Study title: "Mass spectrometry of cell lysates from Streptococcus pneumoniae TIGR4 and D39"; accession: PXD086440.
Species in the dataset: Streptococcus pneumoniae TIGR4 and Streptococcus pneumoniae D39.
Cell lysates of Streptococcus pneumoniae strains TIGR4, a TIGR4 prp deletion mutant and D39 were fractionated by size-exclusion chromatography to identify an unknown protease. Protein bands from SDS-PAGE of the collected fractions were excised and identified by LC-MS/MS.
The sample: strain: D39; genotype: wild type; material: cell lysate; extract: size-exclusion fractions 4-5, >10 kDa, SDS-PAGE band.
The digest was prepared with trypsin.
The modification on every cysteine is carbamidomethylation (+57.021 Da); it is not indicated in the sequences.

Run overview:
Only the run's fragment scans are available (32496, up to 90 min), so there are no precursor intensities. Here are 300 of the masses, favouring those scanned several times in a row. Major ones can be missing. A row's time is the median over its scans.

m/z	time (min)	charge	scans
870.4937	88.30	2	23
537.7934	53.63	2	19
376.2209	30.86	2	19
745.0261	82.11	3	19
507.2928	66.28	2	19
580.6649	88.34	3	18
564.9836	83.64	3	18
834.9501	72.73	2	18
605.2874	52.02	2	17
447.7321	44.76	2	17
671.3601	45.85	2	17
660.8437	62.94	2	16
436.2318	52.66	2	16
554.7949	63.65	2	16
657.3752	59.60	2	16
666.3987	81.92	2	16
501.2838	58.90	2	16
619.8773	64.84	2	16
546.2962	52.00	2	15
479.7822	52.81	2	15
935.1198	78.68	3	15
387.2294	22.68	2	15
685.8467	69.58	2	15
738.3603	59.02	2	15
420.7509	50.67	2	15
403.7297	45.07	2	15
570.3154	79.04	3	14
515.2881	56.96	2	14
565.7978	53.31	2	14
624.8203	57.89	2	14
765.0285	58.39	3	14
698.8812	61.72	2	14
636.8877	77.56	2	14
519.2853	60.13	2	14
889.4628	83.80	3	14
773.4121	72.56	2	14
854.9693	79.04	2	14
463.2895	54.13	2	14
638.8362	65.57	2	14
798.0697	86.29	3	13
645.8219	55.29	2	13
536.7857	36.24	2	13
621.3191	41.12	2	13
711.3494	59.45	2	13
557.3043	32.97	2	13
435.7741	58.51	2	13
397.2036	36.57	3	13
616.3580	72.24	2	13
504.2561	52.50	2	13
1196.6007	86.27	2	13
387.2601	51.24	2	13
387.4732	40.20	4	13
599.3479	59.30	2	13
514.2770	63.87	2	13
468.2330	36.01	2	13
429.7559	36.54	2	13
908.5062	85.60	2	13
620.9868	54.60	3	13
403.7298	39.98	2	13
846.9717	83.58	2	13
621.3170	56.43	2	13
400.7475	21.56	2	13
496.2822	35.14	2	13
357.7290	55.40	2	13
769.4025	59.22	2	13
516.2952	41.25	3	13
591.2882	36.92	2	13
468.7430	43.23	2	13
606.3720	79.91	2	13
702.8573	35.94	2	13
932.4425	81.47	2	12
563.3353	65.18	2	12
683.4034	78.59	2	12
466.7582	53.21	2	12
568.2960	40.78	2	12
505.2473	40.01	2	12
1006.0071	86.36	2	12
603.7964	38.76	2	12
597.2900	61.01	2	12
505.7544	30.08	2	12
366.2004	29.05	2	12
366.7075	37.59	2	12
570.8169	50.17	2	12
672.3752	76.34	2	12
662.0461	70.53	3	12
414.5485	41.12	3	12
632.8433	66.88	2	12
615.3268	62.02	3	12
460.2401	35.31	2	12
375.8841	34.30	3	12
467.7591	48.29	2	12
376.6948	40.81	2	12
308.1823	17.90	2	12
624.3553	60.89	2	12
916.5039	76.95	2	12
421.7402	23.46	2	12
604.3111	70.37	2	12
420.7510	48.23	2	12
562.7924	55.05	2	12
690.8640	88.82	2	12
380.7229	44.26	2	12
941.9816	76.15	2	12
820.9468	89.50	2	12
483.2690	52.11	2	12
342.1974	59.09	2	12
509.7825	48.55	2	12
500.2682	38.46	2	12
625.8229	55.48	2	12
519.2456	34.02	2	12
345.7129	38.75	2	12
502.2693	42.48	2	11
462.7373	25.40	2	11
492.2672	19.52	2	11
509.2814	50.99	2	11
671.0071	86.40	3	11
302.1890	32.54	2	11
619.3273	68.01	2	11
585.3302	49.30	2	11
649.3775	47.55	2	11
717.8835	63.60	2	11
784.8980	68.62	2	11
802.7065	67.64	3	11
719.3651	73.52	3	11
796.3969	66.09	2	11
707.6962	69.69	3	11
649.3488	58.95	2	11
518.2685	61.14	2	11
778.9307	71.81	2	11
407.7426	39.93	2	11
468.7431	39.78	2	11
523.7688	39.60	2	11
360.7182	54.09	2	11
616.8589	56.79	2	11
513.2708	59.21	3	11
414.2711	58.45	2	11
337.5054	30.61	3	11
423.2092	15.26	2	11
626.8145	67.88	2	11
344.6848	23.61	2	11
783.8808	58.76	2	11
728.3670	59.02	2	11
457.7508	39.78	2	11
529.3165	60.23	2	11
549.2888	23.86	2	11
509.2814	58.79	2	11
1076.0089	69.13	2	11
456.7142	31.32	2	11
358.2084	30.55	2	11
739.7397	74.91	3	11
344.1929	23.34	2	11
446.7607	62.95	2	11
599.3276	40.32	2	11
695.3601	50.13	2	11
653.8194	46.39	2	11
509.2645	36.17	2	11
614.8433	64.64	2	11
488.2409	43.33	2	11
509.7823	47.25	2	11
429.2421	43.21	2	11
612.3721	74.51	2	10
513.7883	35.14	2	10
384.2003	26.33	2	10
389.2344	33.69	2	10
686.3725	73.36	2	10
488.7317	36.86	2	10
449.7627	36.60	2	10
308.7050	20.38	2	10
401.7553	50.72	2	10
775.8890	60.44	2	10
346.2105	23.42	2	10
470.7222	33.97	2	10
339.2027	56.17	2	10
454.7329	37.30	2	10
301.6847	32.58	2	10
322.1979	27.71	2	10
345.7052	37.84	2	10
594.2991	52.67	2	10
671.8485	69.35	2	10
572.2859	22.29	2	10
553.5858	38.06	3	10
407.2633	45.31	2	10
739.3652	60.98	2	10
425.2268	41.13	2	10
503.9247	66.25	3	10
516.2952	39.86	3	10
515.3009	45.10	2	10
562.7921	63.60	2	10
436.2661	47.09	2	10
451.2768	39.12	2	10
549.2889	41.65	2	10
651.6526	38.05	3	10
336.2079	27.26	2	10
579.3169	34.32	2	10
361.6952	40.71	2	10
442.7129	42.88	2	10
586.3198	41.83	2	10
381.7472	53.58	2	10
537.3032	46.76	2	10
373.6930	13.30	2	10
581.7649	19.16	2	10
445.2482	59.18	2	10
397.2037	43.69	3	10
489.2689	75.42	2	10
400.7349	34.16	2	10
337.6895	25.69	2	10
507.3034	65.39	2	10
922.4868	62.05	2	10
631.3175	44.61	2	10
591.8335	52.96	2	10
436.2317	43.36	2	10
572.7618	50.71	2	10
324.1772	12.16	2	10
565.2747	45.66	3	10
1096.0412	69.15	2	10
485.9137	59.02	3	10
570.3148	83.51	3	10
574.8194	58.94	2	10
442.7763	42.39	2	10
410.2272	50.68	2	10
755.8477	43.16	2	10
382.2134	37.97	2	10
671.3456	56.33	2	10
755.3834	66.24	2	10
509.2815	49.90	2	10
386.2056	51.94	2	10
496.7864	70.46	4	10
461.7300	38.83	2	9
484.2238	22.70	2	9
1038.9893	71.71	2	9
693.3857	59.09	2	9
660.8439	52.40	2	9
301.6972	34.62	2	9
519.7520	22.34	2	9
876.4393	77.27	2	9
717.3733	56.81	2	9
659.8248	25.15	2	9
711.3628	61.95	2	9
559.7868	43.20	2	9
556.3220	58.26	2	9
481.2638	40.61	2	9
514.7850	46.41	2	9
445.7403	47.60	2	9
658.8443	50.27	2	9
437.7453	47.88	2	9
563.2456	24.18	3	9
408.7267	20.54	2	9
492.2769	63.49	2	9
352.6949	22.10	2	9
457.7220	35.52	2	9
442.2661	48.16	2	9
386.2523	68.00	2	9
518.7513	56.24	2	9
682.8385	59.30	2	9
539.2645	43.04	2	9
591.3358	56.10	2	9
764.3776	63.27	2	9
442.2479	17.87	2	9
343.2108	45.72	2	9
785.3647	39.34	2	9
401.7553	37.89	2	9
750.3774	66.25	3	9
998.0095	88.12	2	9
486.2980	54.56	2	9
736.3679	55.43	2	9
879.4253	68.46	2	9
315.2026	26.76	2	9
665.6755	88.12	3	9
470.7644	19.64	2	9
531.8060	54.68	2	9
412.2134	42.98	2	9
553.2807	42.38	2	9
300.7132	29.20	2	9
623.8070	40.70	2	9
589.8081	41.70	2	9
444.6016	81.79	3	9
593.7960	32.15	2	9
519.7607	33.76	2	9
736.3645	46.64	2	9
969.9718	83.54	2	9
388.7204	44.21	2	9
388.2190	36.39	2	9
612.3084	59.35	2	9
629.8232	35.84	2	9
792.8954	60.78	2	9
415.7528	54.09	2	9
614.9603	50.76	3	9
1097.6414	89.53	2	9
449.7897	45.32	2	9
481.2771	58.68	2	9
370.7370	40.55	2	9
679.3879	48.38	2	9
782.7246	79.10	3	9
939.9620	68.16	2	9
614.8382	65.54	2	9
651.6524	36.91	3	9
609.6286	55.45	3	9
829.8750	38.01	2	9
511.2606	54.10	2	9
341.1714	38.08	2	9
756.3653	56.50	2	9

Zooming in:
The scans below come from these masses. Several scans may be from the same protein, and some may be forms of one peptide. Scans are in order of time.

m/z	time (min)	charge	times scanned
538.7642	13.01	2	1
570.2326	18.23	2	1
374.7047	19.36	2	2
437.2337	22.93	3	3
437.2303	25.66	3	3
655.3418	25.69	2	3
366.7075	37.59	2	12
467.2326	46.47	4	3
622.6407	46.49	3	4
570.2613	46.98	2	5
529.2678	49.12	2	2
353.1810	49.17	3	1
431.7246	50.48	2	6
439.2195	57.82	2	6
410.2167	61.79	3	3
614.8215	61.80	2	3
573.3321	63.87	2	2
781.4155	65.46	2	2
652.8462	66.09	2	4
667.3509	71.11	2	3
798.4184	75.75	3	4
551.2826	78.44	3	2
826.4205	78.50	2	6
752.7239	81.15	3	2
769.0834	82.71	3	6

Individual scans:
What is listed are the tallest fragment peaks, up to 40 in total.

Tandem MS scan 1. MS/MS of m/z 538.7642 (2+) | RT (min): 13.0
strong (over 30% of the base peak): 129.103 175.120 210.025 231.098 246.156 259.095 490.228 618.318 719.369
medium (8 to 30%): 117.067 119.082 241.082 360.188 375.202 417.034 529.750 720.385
Proposed peptide: EEVTKDEAR (0.99)
Protein: Threonine--tRNA ligase (thrS, Q04JD7)
Peak annotations: 259.095 (b_2) | 719.369 (y_6) | 490.228 (y_4) | 175.120 (y_1) | 618.318 (y_5) | 246.156 (y_2) | 231.098 (a_2) | 375.202 (y_3) | 529.750 (p-H2O^2) | 241.082 (b_2-H2O) | 360.188 (y_6^2)

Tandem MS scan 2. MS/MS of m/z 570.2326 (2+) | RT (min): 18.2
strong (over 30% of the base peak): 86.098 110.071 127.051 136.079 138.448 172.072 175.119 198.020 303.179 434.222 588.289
Proposed peptide: GNSDNAM[Oxidation]MQR (0.75) / GNSDNAMM[Oxidation]QR (0.15)
The peaks do not settle the modification site.
Protein: Threonine--tRNA ligase (thrS, Q04JD7)
Peak annotations for the first candidate: 175.119 (y_1) | 172.072 (b_2) | 588.289 (y_5-CH4SO) | 434.222 (y_3) | 303.179 (y_2)

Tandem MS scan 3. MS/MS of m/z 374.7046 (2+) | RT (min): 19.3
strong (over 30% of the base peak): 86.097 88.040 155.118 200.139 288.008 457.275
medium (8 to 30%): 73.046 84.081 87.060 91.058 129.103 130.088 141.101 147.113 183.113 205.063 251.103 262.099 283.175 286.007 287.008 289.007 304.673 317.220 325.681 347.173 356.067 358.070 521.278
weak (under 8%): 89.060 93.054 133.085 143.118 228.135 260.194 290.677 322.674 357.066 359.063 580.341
Proposed peptide: NIGM[Oxidation]GIK (0.98)
Protein: Aminopeptidase (pepN, A0A0H2ZN13)
Peak annotations: 200.139 (a_2) | 86.097 (imm. L/I) | 457.275 (y_5-CH4SO) | 147.113 (y_1) | 130.088 (y_1-NH3) | 129.103 (y_1-H2O) | 521.278 (y_5) | 84.081 (imm. K-NH3) | 317.220 (y_3) | 260.194 (y_2) | 228.135 (b_2)

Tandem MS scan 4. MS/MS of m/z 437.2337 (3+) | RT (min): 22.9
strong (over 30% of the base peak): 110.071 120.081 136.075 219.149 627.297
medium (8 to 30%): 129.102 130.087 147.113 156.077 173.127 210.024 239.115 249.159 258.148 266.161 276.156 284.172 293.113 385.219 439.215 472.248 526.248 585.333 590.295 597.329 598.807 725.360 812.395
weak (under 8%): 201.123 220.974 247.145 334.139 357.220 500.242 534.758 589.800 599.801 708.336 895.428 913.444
Proposed peptide: LSLRDPQDTHK (0.99)
Protein: Threonine--tRNA ligase (thrS, Q04JD7)
Peak annotations: 110.071 (imm. H) | 472.248 (internal-SLRD) | 725.360 (y_6) | 129.102 (y_1-H2O) | 173.127 (a_2) | 147.113 (y_1) | 284.172 (y_2) | 385.219 (y_3) | 598.807 (y_10^2) | 585.333 (b_5) | 130.087 (y_1-NH3) | 590.295 (y_10-NH3^2) | 266.161 (y_2-H2O) | 201.123 (b_2) | 708.336 (y_6-NH3) | 500.242 (y_4) | 589.800 (y_10-H2O^2)

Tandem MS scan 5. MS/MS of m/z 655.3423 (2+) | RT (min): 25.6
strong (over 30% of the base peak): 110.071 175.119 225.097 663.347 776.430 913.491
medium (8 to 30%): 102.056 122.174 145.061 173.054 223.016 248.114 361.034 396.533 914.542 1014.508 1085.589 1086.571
Proposed peptide: HSATHLFAQAAR (0.90)
Protein: Threonine--tRNA ligase (thrS, Q04JD7)
Peak annotations: 110.071 (imm. H) | 663.347 (y_6) | 776.430 (y_7) | 175.119 (y_1) | 225.097 (b_2) | 913.491 (y_8) | 1085.589 (y_10)

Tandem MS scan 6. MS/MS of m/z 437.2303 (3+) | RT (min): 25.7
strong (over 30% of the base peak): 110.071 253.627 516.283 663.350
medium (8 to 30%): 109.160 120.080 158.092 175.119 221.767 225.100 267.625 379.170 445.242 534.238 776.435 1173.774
The same neutral mass as scan 5, at another charge and at about the same time. Shared peaks include scan 5's b_2, y_1, y_6 and y_7.
Proposed peptide: HSATHLFAQAAR (0.90)
Protein: Threonine--tRNA ligase (thrS, Q04JD7)
Peak annotations: 110.071 (imm. H) | 663.350 (y_6) | 516.283 (y_5) | 175.119 (y_1) | 267.625 (b_5^2) | 445.242 (y_4) | 120.080 (imm. F) | 225.100 (b_2) | 158.092 (y_1-NH3) | 379.170 (b_4-H2O) | 534.238 (b_5) | 776.435 (y_7)

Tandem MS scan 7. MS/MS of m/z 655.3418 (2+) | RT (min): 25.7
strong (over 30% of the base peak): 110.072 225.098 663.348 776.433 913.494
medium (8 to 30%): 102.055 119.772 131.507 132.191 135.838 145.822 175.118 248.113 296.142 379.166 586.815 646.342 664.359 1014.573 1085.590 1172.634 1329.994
Same neutral mass as scan 6, at another charge and at about the same time. The peaks in common include scan 6's b_2, y_1, y_6 and y_7.
Proposed peptide: HSATHLFAQAAR (0.99)
Protein: Threonine--tRNA ligase (thrS, Q04JD7)
Peak annotations: 110.072 (imm. H) | 225.098 (b_2) | 663.348 (y_6) | 776.433 (y_7) | 913.494 (y_8) | 1085.590 (y_10) | 175.118 (y_1) | 646.342 (p-H2O^2) | 1172.634 (y_11) | 379.166 (b_4-H2O) | 586.815 (y_11^2)

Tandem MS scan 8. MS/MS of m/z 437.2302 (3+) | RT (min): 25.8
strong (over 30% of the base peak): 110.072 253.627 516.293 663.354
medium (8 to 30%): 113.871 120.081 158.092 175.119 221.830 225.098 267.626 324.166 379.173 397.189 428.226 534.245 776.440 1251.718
Same neutral mass as scan 7, in a different charge state and at about the same time. The peaks in common include that scan's b_2, y_1, y_6 and y_7.
Proposed peptide: HSATHLFAQAAR (0.99)
Protein: Threonine--tRNA ligase (thrS, Q04JD7)
Peak annotations: 110.072 (imm. H) | 516.293 (y_5) | 663.354 (y_6) | 379.173 (b_4-H2O) | 267.626 (b_5^2) | 175.119 (y_1) | 120.081 (imm. F) | 776.440 (y_7) | 397.189 (b_4) | 534.245 (b_5) | 225.098 (b_2) | 158.092 (y_1-NH3) | 324.166 (b_6^2) | 428.226 (y_4-NH3)

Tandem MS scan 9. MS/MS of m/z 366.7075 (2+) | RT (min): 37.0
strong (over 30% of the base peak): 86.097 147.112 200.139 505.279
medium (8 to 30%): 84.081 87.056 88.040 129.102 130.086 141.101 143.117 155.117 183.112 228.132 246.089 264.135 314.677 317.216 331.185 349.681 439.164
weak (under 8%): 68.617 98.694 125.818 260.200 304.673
Against scan 3, this peptide measures about 15.99 Da lighter. Shared peaks include that scan's b_2, y_1, y_2 and y_3. Moved by the same mass: that scan's y_5 to 505.279.
Proposed peptide: NIGMGIK (0.90)
Protein: Aminopeptidase (pepN, A0A0H2ZN13)
Peak annotations: 200.139 (a_2) | 86.097 (imm. L/I) | 147.112 (y_1) | 505.279 (y_5) | 129.102 (y_1-H2O) | 130.086 (y_1-NH3) | 317.216 (y_3) | 246.089 (internal-GMG) | 84.081 (imm. K-NH3) | 87.056 (a_1) | 228.132 (b_2) | 260.200 (y_2)

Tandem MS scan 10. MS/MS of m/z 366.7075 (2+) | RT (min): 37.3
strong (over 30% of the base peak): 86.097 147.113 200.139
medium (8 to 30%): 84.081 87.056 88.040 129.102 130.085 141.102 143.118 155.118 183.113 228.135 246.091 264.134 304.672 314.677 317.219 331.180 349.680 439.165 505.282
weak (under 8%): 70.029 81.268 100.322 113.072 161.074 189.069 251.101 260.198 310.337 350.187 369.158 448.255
Same precursor as scan 9 and at about the same time. Recurring here: scan 9's b_2, y_1, y_2, y_3 and y_5.
Proposed peptide: NIGMGIK (0.98)
Protein: Aminopeptidase (pepN, A0A0H2ZN13)
Peak annotations: 200.139 (a_2) | 86.097 (imm. L/I) | 147.113 (y_1) | 505.282 (y_5) | 129.102 (y_1-H2O) | 246.091 (internal-GMG) | 317.219 (y_3) | 130.085 (y_1-NH3) | 84.081 (imm. K-NH3) | 87.056 (a_1) | 228.135 (b_2) | 260.198 (y_2) | 189.069 (internal-GM) | 448.255 (y_4) | 161.074 (internal-GM-CO)

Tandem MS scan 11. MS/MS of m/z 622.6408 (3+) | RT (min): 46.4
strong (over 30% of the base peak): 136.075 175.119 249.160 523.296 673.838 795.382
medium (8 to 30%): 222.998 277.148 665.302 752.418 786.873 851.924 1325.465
Proposed peptide: YIGADGEDHRPVMIHR (0.90)
Protein: Threonine--tRNA ligase (thrS, Q04JD7)
Peak annotations: 523.296 (y_8^2) | 136.075 (imm. Y) | 249.160 (a_2) | 795.382 (y_14^2) | 175.119 (y_1) | 673.838 (y_11^2) | 752.418 (y_6) | 786.873 (y_14-NH3^2) | 851.924 (y_15^2)

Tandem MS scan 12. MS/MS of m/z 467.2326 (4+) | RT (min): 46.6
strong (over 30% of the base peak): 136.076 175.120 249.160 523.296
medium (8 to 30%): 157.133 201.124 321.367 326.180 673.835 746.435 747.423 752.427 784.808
The same neutral mass as scan 11, at another charge and at about the same time. The peaks in common include scan 11's y_1, y_6, y_8^2 and y_11^2.
Proposed peptide: YIGADGEDHRPVMIHR (0.90)
Protein: Threonine--tRNA ligase (thrS, Q04JD7)
Peak annotations: 136.076 (imm. Y) | 523.296 (y_8^2) | 249.160 (a_2) | 175.120 (y_1) | 673.835 (y_11^2) | 752.427 (y_6)

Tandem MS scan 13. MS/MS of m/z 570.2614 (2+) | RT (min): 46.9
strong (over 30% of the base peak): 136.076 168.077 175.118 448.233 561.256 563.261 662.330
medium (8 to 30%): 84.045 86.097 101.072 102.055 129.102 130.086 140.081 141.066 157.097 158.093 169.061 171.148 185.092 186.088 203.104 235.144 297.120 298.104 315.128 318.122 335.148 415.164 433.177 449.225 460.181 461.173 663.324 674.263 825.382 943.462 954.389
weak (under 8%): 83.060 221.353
Proposed peptide: QGEYVDLCR (0.99)
Protein: Threonine--tRNA ligase (thrS, Q04JD7)
Peak annotations: 136.076 (imm. Y) | 563.261 (y_4) | 448.233 (y_3) | 662.330 (y_5) | 175.118 (y_1) | 561.256 (p-H2O^2) | 168.077 (b_2-H2O) | 298.104 (b_3-NH3) | 84.045 (imm. E-H2O) | 825.382 (y_6) | 318.122 (y_2-NH3) | 297.120 (b_3-H2O) | 102.055 (imm. E) | 335.148 (y_2) | 169.061 (b_2-NH3) | 186.088 (b_2) | 101.072 (a_1) | 86.097 (imm. L/I) | 315.128 (b_3) | 158.093 (a_2) | 460.181 (b_4-H2O) | 461.173 (b_4-NH3)

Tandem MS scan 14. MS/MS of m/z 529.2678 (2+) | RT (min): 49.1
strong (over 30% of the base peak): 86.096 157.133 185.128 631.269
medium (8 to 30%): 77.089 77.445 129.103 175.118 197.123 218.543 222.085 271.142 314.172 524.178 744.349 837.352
Proposed peptide: IAEIGMMHR (0.95)
Protein: Threonine--tRNA ligase (thrS, Q04JD7)
Peak annotations: 86.096 (imm. L/I) | 631.269 (y_5) | 185.128 (b_2) | 157.133 (a_2) | 175.118 (y_1) | 314.172 (b_3)

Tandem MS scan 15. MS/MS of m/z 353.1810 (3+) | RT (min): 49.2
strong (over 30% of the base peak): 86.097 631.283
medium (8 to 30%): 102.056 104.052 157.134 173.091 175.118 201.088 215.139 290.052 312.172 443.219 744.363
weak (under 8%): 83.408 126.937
Proposed peptide: IAEIGMMHR (0.99)
Protein: Threonine--tRNA ligase (thrS, Q04JD7)
Peak annotations: 86.097 (imm. L/I) | 631.283 (y_5) | 173.091 (internal-AE-CO) | 443.219 (y_3) | 175.118 (y_1) | 312.172 (y_2) | 201.088 (internal-AE) | 744.363 (y_6) | 102.056 (imm. E) | 104.052 (imm. M) | 157.134 (a_2)

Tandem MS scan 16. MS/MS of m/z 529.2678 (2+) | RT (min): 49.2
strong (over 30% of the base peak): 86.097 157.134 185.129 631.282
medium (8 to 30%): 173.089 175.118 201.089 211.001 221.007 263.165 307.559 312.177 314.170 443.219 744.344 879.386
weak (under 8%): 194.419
Same precursor as scan 14 and at about the same time. The peaks in common include scan 14's b_2, b_3, y_1 and y_5.
Proposed peptide: IAEIGMMHR (0.99)
Protein: Threonine--tRNA ligase (thrS, Q04JD7)
Peak annotations: 86.097 (imm. L/I) | 185.129 (b_2) | 157.134 (a_2) | 631.282 (y_5) | 175.118 (y_1) | 314.170 (b_3) | 312.177 (y_2) | 443.219 (y_3)

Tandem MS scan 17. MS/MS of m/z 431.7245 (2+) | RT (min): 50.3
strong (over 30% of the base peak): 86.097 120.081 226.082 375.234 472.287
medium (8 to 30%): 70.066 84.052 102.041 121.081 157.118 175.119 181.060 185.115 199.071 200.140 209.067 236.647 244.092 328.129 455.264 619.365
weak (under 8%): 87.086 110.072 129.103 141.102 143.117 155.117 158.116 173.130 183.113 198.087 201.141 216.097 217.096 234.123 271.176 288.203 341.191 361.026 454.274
Proposed peptide: ENFPSIR (0.99)
Protein: Threonine--tRNA ligase (thrS, Q04JD7)
Peak annotations: 120.081 (imm. F) | 472.287 (y_4) | 375.234 (y_3) | 86.097 (imm. L/I) | 226.082 (b_2-H2O) | 236.647 (y_4^2) | 175.119 (y_1) | 70.066 (imm. P) | 244.092 (b_2) | 455.264 (y_4-NH3) | 288.203 (y_2) | 454.274 (y_4-H2O) | 216.097 (a_2) | 271.176 (y_2-NH3)

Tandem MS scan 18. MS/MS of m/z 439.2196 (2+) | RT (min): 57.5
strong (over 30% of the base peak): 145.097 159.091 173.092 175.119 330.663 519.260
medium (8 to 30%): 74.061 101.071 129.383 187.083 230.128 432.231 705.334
Proposed peptide: TAWSWAR (0.99)
Protein: Aminopeptidase (pepN, A0A0H2ZN13)
Peak annotations: 145.097 (a_2) | 159.091 (imm. W) | 519.260 (y_4) | 175.119 (y_1) | 173.092 (b_2) | 705.334 (y_5) | 74.061 (a_1) | 432.231 (y_3)

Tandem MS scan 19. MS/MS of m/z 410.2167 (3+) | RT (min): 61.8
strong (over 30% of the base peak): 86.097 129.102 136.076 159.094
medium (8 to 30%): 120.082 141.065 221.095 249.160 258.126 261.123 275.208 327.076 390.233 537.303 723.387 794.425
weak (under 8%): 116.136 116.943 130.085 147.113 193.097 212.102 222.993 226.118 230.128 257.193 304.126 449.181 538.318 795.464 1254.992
Proposed peptide: IYGTAWFDKK (0.99)
Protein: Threonine--tRNA ligase (thrS, Q04JD7)
Peak annotations: 136.076 (imm. Y) | 86.097 (imm. L/I) | 129.102 (y_1-H2O) | 159.094 (imm. W) | 275.208 (y_2) | 537.303 (y_4) | 249.160 (a_2) | 723.387 (y_5) | 794.425 (y_6) | 258.126 (internal-AW) | 390.233 (y_3) | 120.082 (imm. F) | 147.113 (y_1) | 130.085 (y_1-NH3) | 230.128 (internal-AW-CO) | 449.181 (internal-WFD)

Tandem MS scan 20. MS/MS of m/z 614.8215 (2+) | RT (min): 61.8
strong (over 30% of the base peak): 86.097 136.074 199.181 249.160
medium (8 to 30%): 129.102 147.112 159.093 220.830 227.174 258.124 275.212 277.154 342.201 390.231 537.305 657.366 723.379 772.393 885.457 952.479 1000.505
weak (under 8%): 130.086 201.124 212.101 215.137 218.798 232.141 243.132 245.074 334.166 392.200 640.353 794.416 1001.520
Same neutral mass as scan 19, at another charge and at about the same time. Recurring here: that scan's y_1, y_2, y_3, y_4, y_5 and y_6.
Proposed peptide: IYGTAWFDKK (0.99)
Protein: Threonine--tRNA ligase (thrS, Q04JD7)
Peak annotations: 86.097 (imm. L/I) | 136.074 (imm. Y) | 249.160 (a_2) | 129.102 (y_1-H2O) | 275.212 (y_2) | 952.479 (y_8) | 537.305 (y_4) | 390.231 (y_3) | 277.154 (b_2) | 723.379 (y_5) | 258.124 (internal-AW) | 147.112 (y_1) | 159.093 (imm. W) | 130.086 (y_1-NH3) | 794.416 (y_6)
Looks chimeric with: LIDIDQSPIGR [z=2] - 227.174 (b_2) | 232.141 (y_2) | 342.201 (b_3) | 657.366 (y_6) | 772.393 (y_7) | 1000.505 (y_9)

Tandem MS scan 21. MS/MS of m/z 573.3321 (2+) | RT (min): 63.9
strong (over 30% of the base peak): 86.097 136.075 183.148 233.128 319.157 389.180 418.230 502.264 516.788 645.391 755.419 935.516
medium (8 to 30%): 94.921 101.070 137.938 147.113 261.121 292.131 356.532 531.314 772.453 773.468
Proposed peptide: IPYQLIVGDK (0.99)
Protein: Threonine--tRNA ligase (thrS, Q04JD7)
Peak annotations: 86.097 (imm. L/I) | 233.128 (internal-PY-CO) | 418.230 (y_4) | 389.180 (internal-PYQ) | 935.516 (y_8) | 516.788 (y_9^2) | 319.157 (y_3) | 502.264 (b_4) | 136.075 (imm. Y) | 755.419 (y_7-NH3) | 183.148 (a_2) | 531.314 (y_5) | 101.070 (imm. Q) | 772.453 (y_7) | 261.121 (internal-PY) | 147.113 (y_1)

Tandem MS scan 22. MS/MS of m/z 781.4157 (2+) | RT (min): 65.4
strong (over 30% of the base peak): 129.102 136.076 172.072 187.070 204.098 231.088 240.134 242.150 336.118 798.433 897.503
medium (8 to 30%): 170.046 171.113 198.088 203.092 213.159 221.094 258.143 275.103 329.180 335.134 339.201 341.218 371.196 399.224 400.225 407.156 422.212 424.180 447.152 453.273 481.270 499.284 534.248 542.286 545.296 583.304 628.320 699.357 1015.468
Proposed peptide: EKAAVEAVVLQYGNA (0.50) / EKAAVEAVVIQYGNA (0.50)
The sequence fits with Ile and with Leu.
Protein: Aminopeptidase (pepN, A0A0H2ZN13)
Peak annotations for the first candidate: 136.076 (imm. Y) | 242.150 (internal-LQ) | 897.503 (b_9) | 798.433 (b_8) | 204.098 (y_2) | 172.072 (internal-GN) | 187.070 (y_2-NH3) | 240.134 (b_2-H2O) | 335.134 (internal-YGN) | 499.284 (b_5) | 699.357 (b_7) | 424.180 (y_4) | 341.218 (internal-VLQ) | 213.159 (internal-VL) | 329.180 (b_3) | 400.225 (b_4) | 481.270 (b_5-H2O) | 407.156 (y_4-NH3) | 258.143 (b_2) | 171.113 (internal-AV) | 399.224 (internal-VEAV) | 628.320 (b_6)

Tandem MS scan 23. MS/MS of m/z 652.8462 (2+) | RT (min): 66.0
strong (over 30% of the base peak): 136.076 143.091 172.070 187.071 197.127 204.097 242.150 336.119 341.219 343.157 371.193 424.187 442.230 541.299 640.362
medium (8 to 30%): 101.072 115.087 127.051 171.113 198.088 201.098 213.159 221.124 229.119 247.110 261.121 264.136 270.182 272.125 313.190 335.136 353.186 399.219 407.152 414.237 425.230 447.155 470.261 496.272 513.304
Proposed peptide: AAVEAVVLQYGNA (0.50) / AAVEAVVIQYGNA (0.50)
The sequence fits with Ile and with Leu.
Protein: Aminopeptidase (pepN, A0A0H2ZN13)
Peak annotations for the first candidate: 242.150 (b_3) | 136.076 (imm. Y) | 442.230 (b_5) | 541.299 (b_6) | 371.193 (b_4) | 204.097 (y_2) | 341.219 (internal-VLQ) | 424.187 (y_4) | 187.071 (y_2-NH3) | 640.362 (b_7) | 172.070 (internal-GN) | 229.119 (internal-VE) | 335.136 (internal-YGN) | 407.152 (y_4-NH3) | 171.113 (internal-AV) | 414.237 (a_5) | 101.072 (imm. Q) | 261.121 (y_3) | 270.182 (internal-AVV) | 513.304 (a_6) | 115.087 (a_2) | 353.186 (b_4-H2O) | 213.159 (internal-VL)

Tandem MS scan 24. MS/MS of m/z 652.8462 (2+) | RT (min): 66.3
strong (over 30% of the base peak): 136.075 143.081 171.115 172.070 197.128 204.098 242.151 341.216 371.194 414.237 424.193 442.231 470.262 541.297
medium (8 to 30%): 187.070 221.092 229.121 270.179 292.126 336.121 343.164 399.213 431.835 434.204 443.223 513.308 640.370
Proposed peptide: AAVEAVVLQYGNA (0.50) / AAVEAVVIQYGNA (0.50)
The sequence fits with Ile and with Leu.
Protein: Aminopeptidase (pepN, A0A0H2ZN13)
Peak annotations for the first candidate: 242.151 (b_3) | 136.075 (imm. Y) | 442.231 (b_5) | 541.297 (b_6) | 371.194 (b_4) | 204.098 (y_2) | 171.115 (internal-AV) | 143.081 (b_2) | 172.070 (internal-GN) | 414.237 (a_5) | 640.370 (b_7) | 221.092 (internal-YG) | 187.070 (y_2-NH3) | 513.308 (a_6) | 229.121 (internal-VE)

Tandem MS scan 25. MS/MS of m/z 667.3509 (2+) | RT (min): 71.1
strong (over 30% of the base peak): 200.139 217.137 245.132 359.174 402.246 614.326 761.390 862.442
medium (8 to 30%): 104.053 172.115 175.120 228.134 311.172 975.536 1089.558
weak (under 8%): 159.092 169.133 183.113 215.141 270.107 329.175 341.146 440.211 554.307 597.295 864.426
Proposed peptide: MINITFPDGAVR (0.99)
Protein: Threonine--tRNA ligase (thrS, Q04JD7)
Peak annotations: 217.137 (a_2) | 862.442 (y_8) | 402.246 (y_4) | 359.174 (b_3) | 614.326 (y_6) | 761.390 (y_7) | 200.139 (internal-IN-CO) | 245.132 (b_2) | 228.134 (internal-IN) | 1089.558 (y_10) | 104.053 (imm. M) | 175.120 (y_1) | 597.295 (y_6-NH3) | 440.211 (internal-PDGAV) | 341.146 (internal-PDGA) | 215.141 (internal-IT) | 270.107 (internal-PDG)

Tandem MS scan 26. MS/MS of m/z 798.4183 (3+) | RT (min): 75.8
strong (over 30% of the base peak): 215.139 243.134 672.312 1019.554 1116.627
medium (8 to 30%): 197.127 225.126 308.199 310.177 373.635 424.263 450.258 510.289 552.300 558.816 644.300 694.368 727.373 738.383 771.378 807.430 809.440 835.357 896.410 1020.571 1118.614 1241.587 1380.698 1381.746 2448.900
Proposed peptide: ELVSGYQHVYTPPLASVELYK (0.90)
Protein: Threonine--tRNA ligase (thrS, Q04JD7)
Peak annotations: 215.139 (a_2) | 1116.627 (y_10) | 243.134 (b_2) | 558.816 (y_10^2) | 809.440 (y_7) | 310.177 (y_2) | 225.126 (b_2-H2O) | 896.410 (b_8-H2O) | 552.300 (y_4) | 510.289 (y_9^2) | 308.199 (internal-PPL)

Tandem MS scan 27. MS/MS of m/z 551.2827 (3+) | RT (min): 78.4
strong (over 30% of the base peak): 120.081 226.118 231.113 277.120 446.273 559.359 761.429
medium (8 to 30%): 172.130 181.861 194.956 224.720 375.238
Proposed peptide: EFFEPQLSDLALSR (0.90)
Protein: Aminopeptidase (pepN, A0A0H2ZN13)
Peak annotations: 120.081 (imm. F) | 446.273 (y_4) | 226.118 (internal-PQ) | 761.429 (y_7) | 559.359 (y_5) | 277.120 (b_2) | 375.238 (y_3)

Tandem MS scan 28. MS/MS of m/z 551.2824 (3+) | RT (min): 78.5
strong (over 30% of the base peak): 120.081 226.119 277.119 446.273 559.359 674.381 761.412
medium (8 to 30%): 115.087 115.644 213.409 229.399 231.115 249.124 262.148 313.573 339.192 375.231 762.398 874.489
Same precursor as scan 27 and at about the same time. Shared peaks include that scan's b_2, y_3, y_4, y_5 and y_7.
Proposed peptide: EFFEPQLSDLALSR (0.99)
Protein: Aminopeptidase (pepN, A0A0H2ZN13)
Peak annotations: 120.081 (imm. F) | 446.273 (y_4) | 226.119 (internal-PQ) | 559.359 (y_5) | 761.412 (y_7) | 277.119 (b_2) | 674.381 (y_6) | 249.124 (a_2) | 874.489 (y_8) | 375.231 (y_3) | 262.148 (y_2)

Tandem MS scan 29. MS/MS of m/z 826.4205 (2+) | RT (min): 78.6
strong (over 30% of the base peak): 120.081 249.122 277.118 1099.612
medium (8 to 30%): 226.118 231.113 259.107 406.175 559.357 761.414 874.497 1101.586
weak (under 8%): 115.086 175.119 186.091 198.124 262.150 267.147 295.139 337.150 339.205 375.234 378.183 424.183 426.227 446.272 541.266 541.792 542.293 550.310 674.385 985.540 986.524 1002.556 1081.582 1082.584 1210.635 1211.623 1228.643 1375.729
The same neutral mass as scan 27, at another charge and at about the same time. Shared peaks include that scan's b_2, y_3, y_4, y_5 and y_7.
Proposed peptide: EFFEPQLSDLALSR (0.99)
Protein: Aminopeptidase (pepN, A0A0H2ZN13)
Peak annotations: 1099.612 (y_10) | 120.081 (imm. F) | 277.118 (b_2) | 249.122 (a_2) | 874.497 (y_8) | 761.414 (y_7) | 559.357 (y_5) | 226.118 (internal-PQ) | 259.107 (b_2-H2O) | 406.175 (b_3-H2O) | 446.272 (y_4) | 1002.556 (y_9) | 674.385 (y_6) | 1228.643 (y_11) | 262.150 (y_2) | 1375.729 (y_12) | 550.310 (y_10^2) | 985.540 (y_9-NH3) | 339.205 (internal-PQL) | 424.183 (b_3) | 175.119 (y_1) | 375.234 (y_3) | 1082.584 (y_10-NH3) | 1210.635 (y_11-H2O) | 542.293 (y_10-NH3^2+i) | 541.792 (y_10-NH3^2) | 198.124 (internal-PQ-CO) | 1211.623 (y_11-NH3)

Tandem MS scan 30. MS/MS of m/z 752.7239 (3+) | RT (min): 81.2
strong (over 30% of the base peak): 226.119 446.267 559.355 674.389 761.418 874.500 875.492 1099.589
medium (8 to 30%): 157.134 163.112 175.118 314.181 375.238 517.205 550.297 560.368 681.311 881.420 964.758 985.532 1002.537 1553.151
Relative to scan 29, the neutral mass is about 604.32 Da heavier. The peaks in common include that scan's y_1, y_3, y_4, y_5, y_6, y_7, y_8 and y_10.
Proposed peptide: LAEYKEFFEPQLSDLALSR (0.90)
Protein: Aminopeptidase (pepN, A0A0H2ZN13)
Peak annotations: 761.418 (y_7) | 874.500 (y_8) | 559.355 (y_5) | 226.119 (internal-PQ) | 1099.589 (y_10) | 446.267 (y_4) | 674.389 (y_6) | 157.134 (a_2) | 175.118 (y_1) | 375.238 (y_3) | 985.532 (y_9-NH3)

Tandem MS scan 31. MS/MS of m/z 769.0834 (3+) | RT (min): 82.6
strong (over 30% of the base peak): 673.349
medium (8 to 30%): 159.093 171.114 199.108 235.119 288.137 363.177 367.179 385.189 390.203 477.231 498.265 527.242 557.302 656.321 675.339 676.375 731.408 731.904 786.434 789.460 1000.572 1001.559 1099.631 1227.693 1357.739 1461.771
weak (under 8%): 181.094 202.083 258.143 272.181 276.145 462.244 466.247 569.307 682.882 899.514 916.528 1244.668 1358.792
Proposed peptide: GAFPTWLAPHQVTLIPVSNEK (0.99)
Protein: Threonine--tRNA ligase (thrS, Q04JD7)
Peak annotations: 673.349 (y_6) | 235.119 (internal-PH) | 477.231 (y_4) | 786.434 (y_7) | 1000.572 (y_9) | 1099.631 (y_10) | 171.114 (internal-PT-CO) | 367.179 (internal-PTW-H2O) | 731.904 (y_13^2+i) | 159.093 (imm. W) | 527.242 (internal-PVSNE) | 363.177 (internal-PHQ) | 385.189 (internal-PTW) | 1227.693 (y_11) | 199.108 (internal-PT) | 288.137 (internal-TW) | 676.375 (internal-PHQVTL) | 656.321 (y_6-NH3) | 390.203 (y_3) | 731.408 (y_13^2) | 202.083 (internal-SN) | 462.244 (internal-PHQV) | 899.514 (y_8) | 569.307 (internal-PTWLA) | 682.882 (y_12^2) | 258.143 (y_2-H2O)

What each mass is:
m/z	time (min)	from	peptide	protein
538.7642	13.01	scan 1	EEVTKDEAR	thrS
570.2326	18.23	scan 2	GNSDNAM[Oxidation]MQR (site uncertain)	thrS
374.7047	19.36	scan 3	NIGM[Oxidation]GIK	pepN
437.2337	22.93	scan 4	LSLRDPQDTHK	thrS
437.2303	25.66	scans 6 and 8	HSATHLFAQAAR	thrS
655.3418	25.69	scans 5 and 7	HSATHLFAQAAR	thrS
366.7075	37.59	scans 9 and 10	NIGMGIK	pepN
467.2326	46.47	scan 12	YIGADGEDHRPVMIHR	thrS
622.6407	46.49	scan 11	YIGADGEDHRPVMIHR	thrS
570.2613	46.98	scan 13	QGEYVDLCR	thrS
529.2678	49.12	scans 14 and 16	IAEIGMMHR	thrS
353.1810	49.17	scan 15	IAEIGMMHR	thrS
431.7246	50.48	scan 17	ENFPSIR	thrS
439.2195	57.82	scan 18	TAWSWAR	pepN
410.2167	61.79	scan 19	IYGTAWFDKK	thrS
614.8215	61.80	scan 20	IYGTAWFDKK	thrS
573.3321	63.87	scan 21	IPYQLIVGDK	thrS
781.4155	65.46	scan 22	EKAAVEAVVLQYGNA (I or L uncertain)	pepN
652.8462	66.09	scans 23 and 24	AAVEAVVLQYGNA (I or L uncertain)	pepN
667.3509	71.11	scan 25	MINITFPDGAVR	thrS
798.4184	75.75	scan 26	ELVSGYQHVYTPPLASVELYK	thrS
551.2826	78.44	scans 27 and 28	EFFEPQLSDLALSR	pepN
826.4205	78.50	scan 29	EFFEPQLSDLALSR	pepN
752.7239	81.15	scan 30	LAEYKEFFEPQLSDLALSR	pepN
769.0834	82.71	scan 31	GAFPTWLAPHQVTLIPVSNEK	thrS

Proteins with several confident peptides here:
- Scans 1, 2, 4, 5, 6, 7, 8, 11, 12, 13, 14, 15, 16, 17, 19, 20, 21, 25, 26 and 31: 13 peptides of Threonine--tRNA ligase (thrS, Q04JD7). These scans cover residues 1-12, 73-84, 131-146, 174-182, 207-226, 285-305, 357-365, 422-432, 503-518, 537-557 and 597-606 of its 647 residues.
- Scans 3, 9, 10, 18, 22, 23, 24, 27, 28, 29 and 30: 6 peptides of Aminopeptidase (pepN, A0A0H2ZN13). These scans cover residues 758-764, 797-822 and 834-848 of its 848 residues.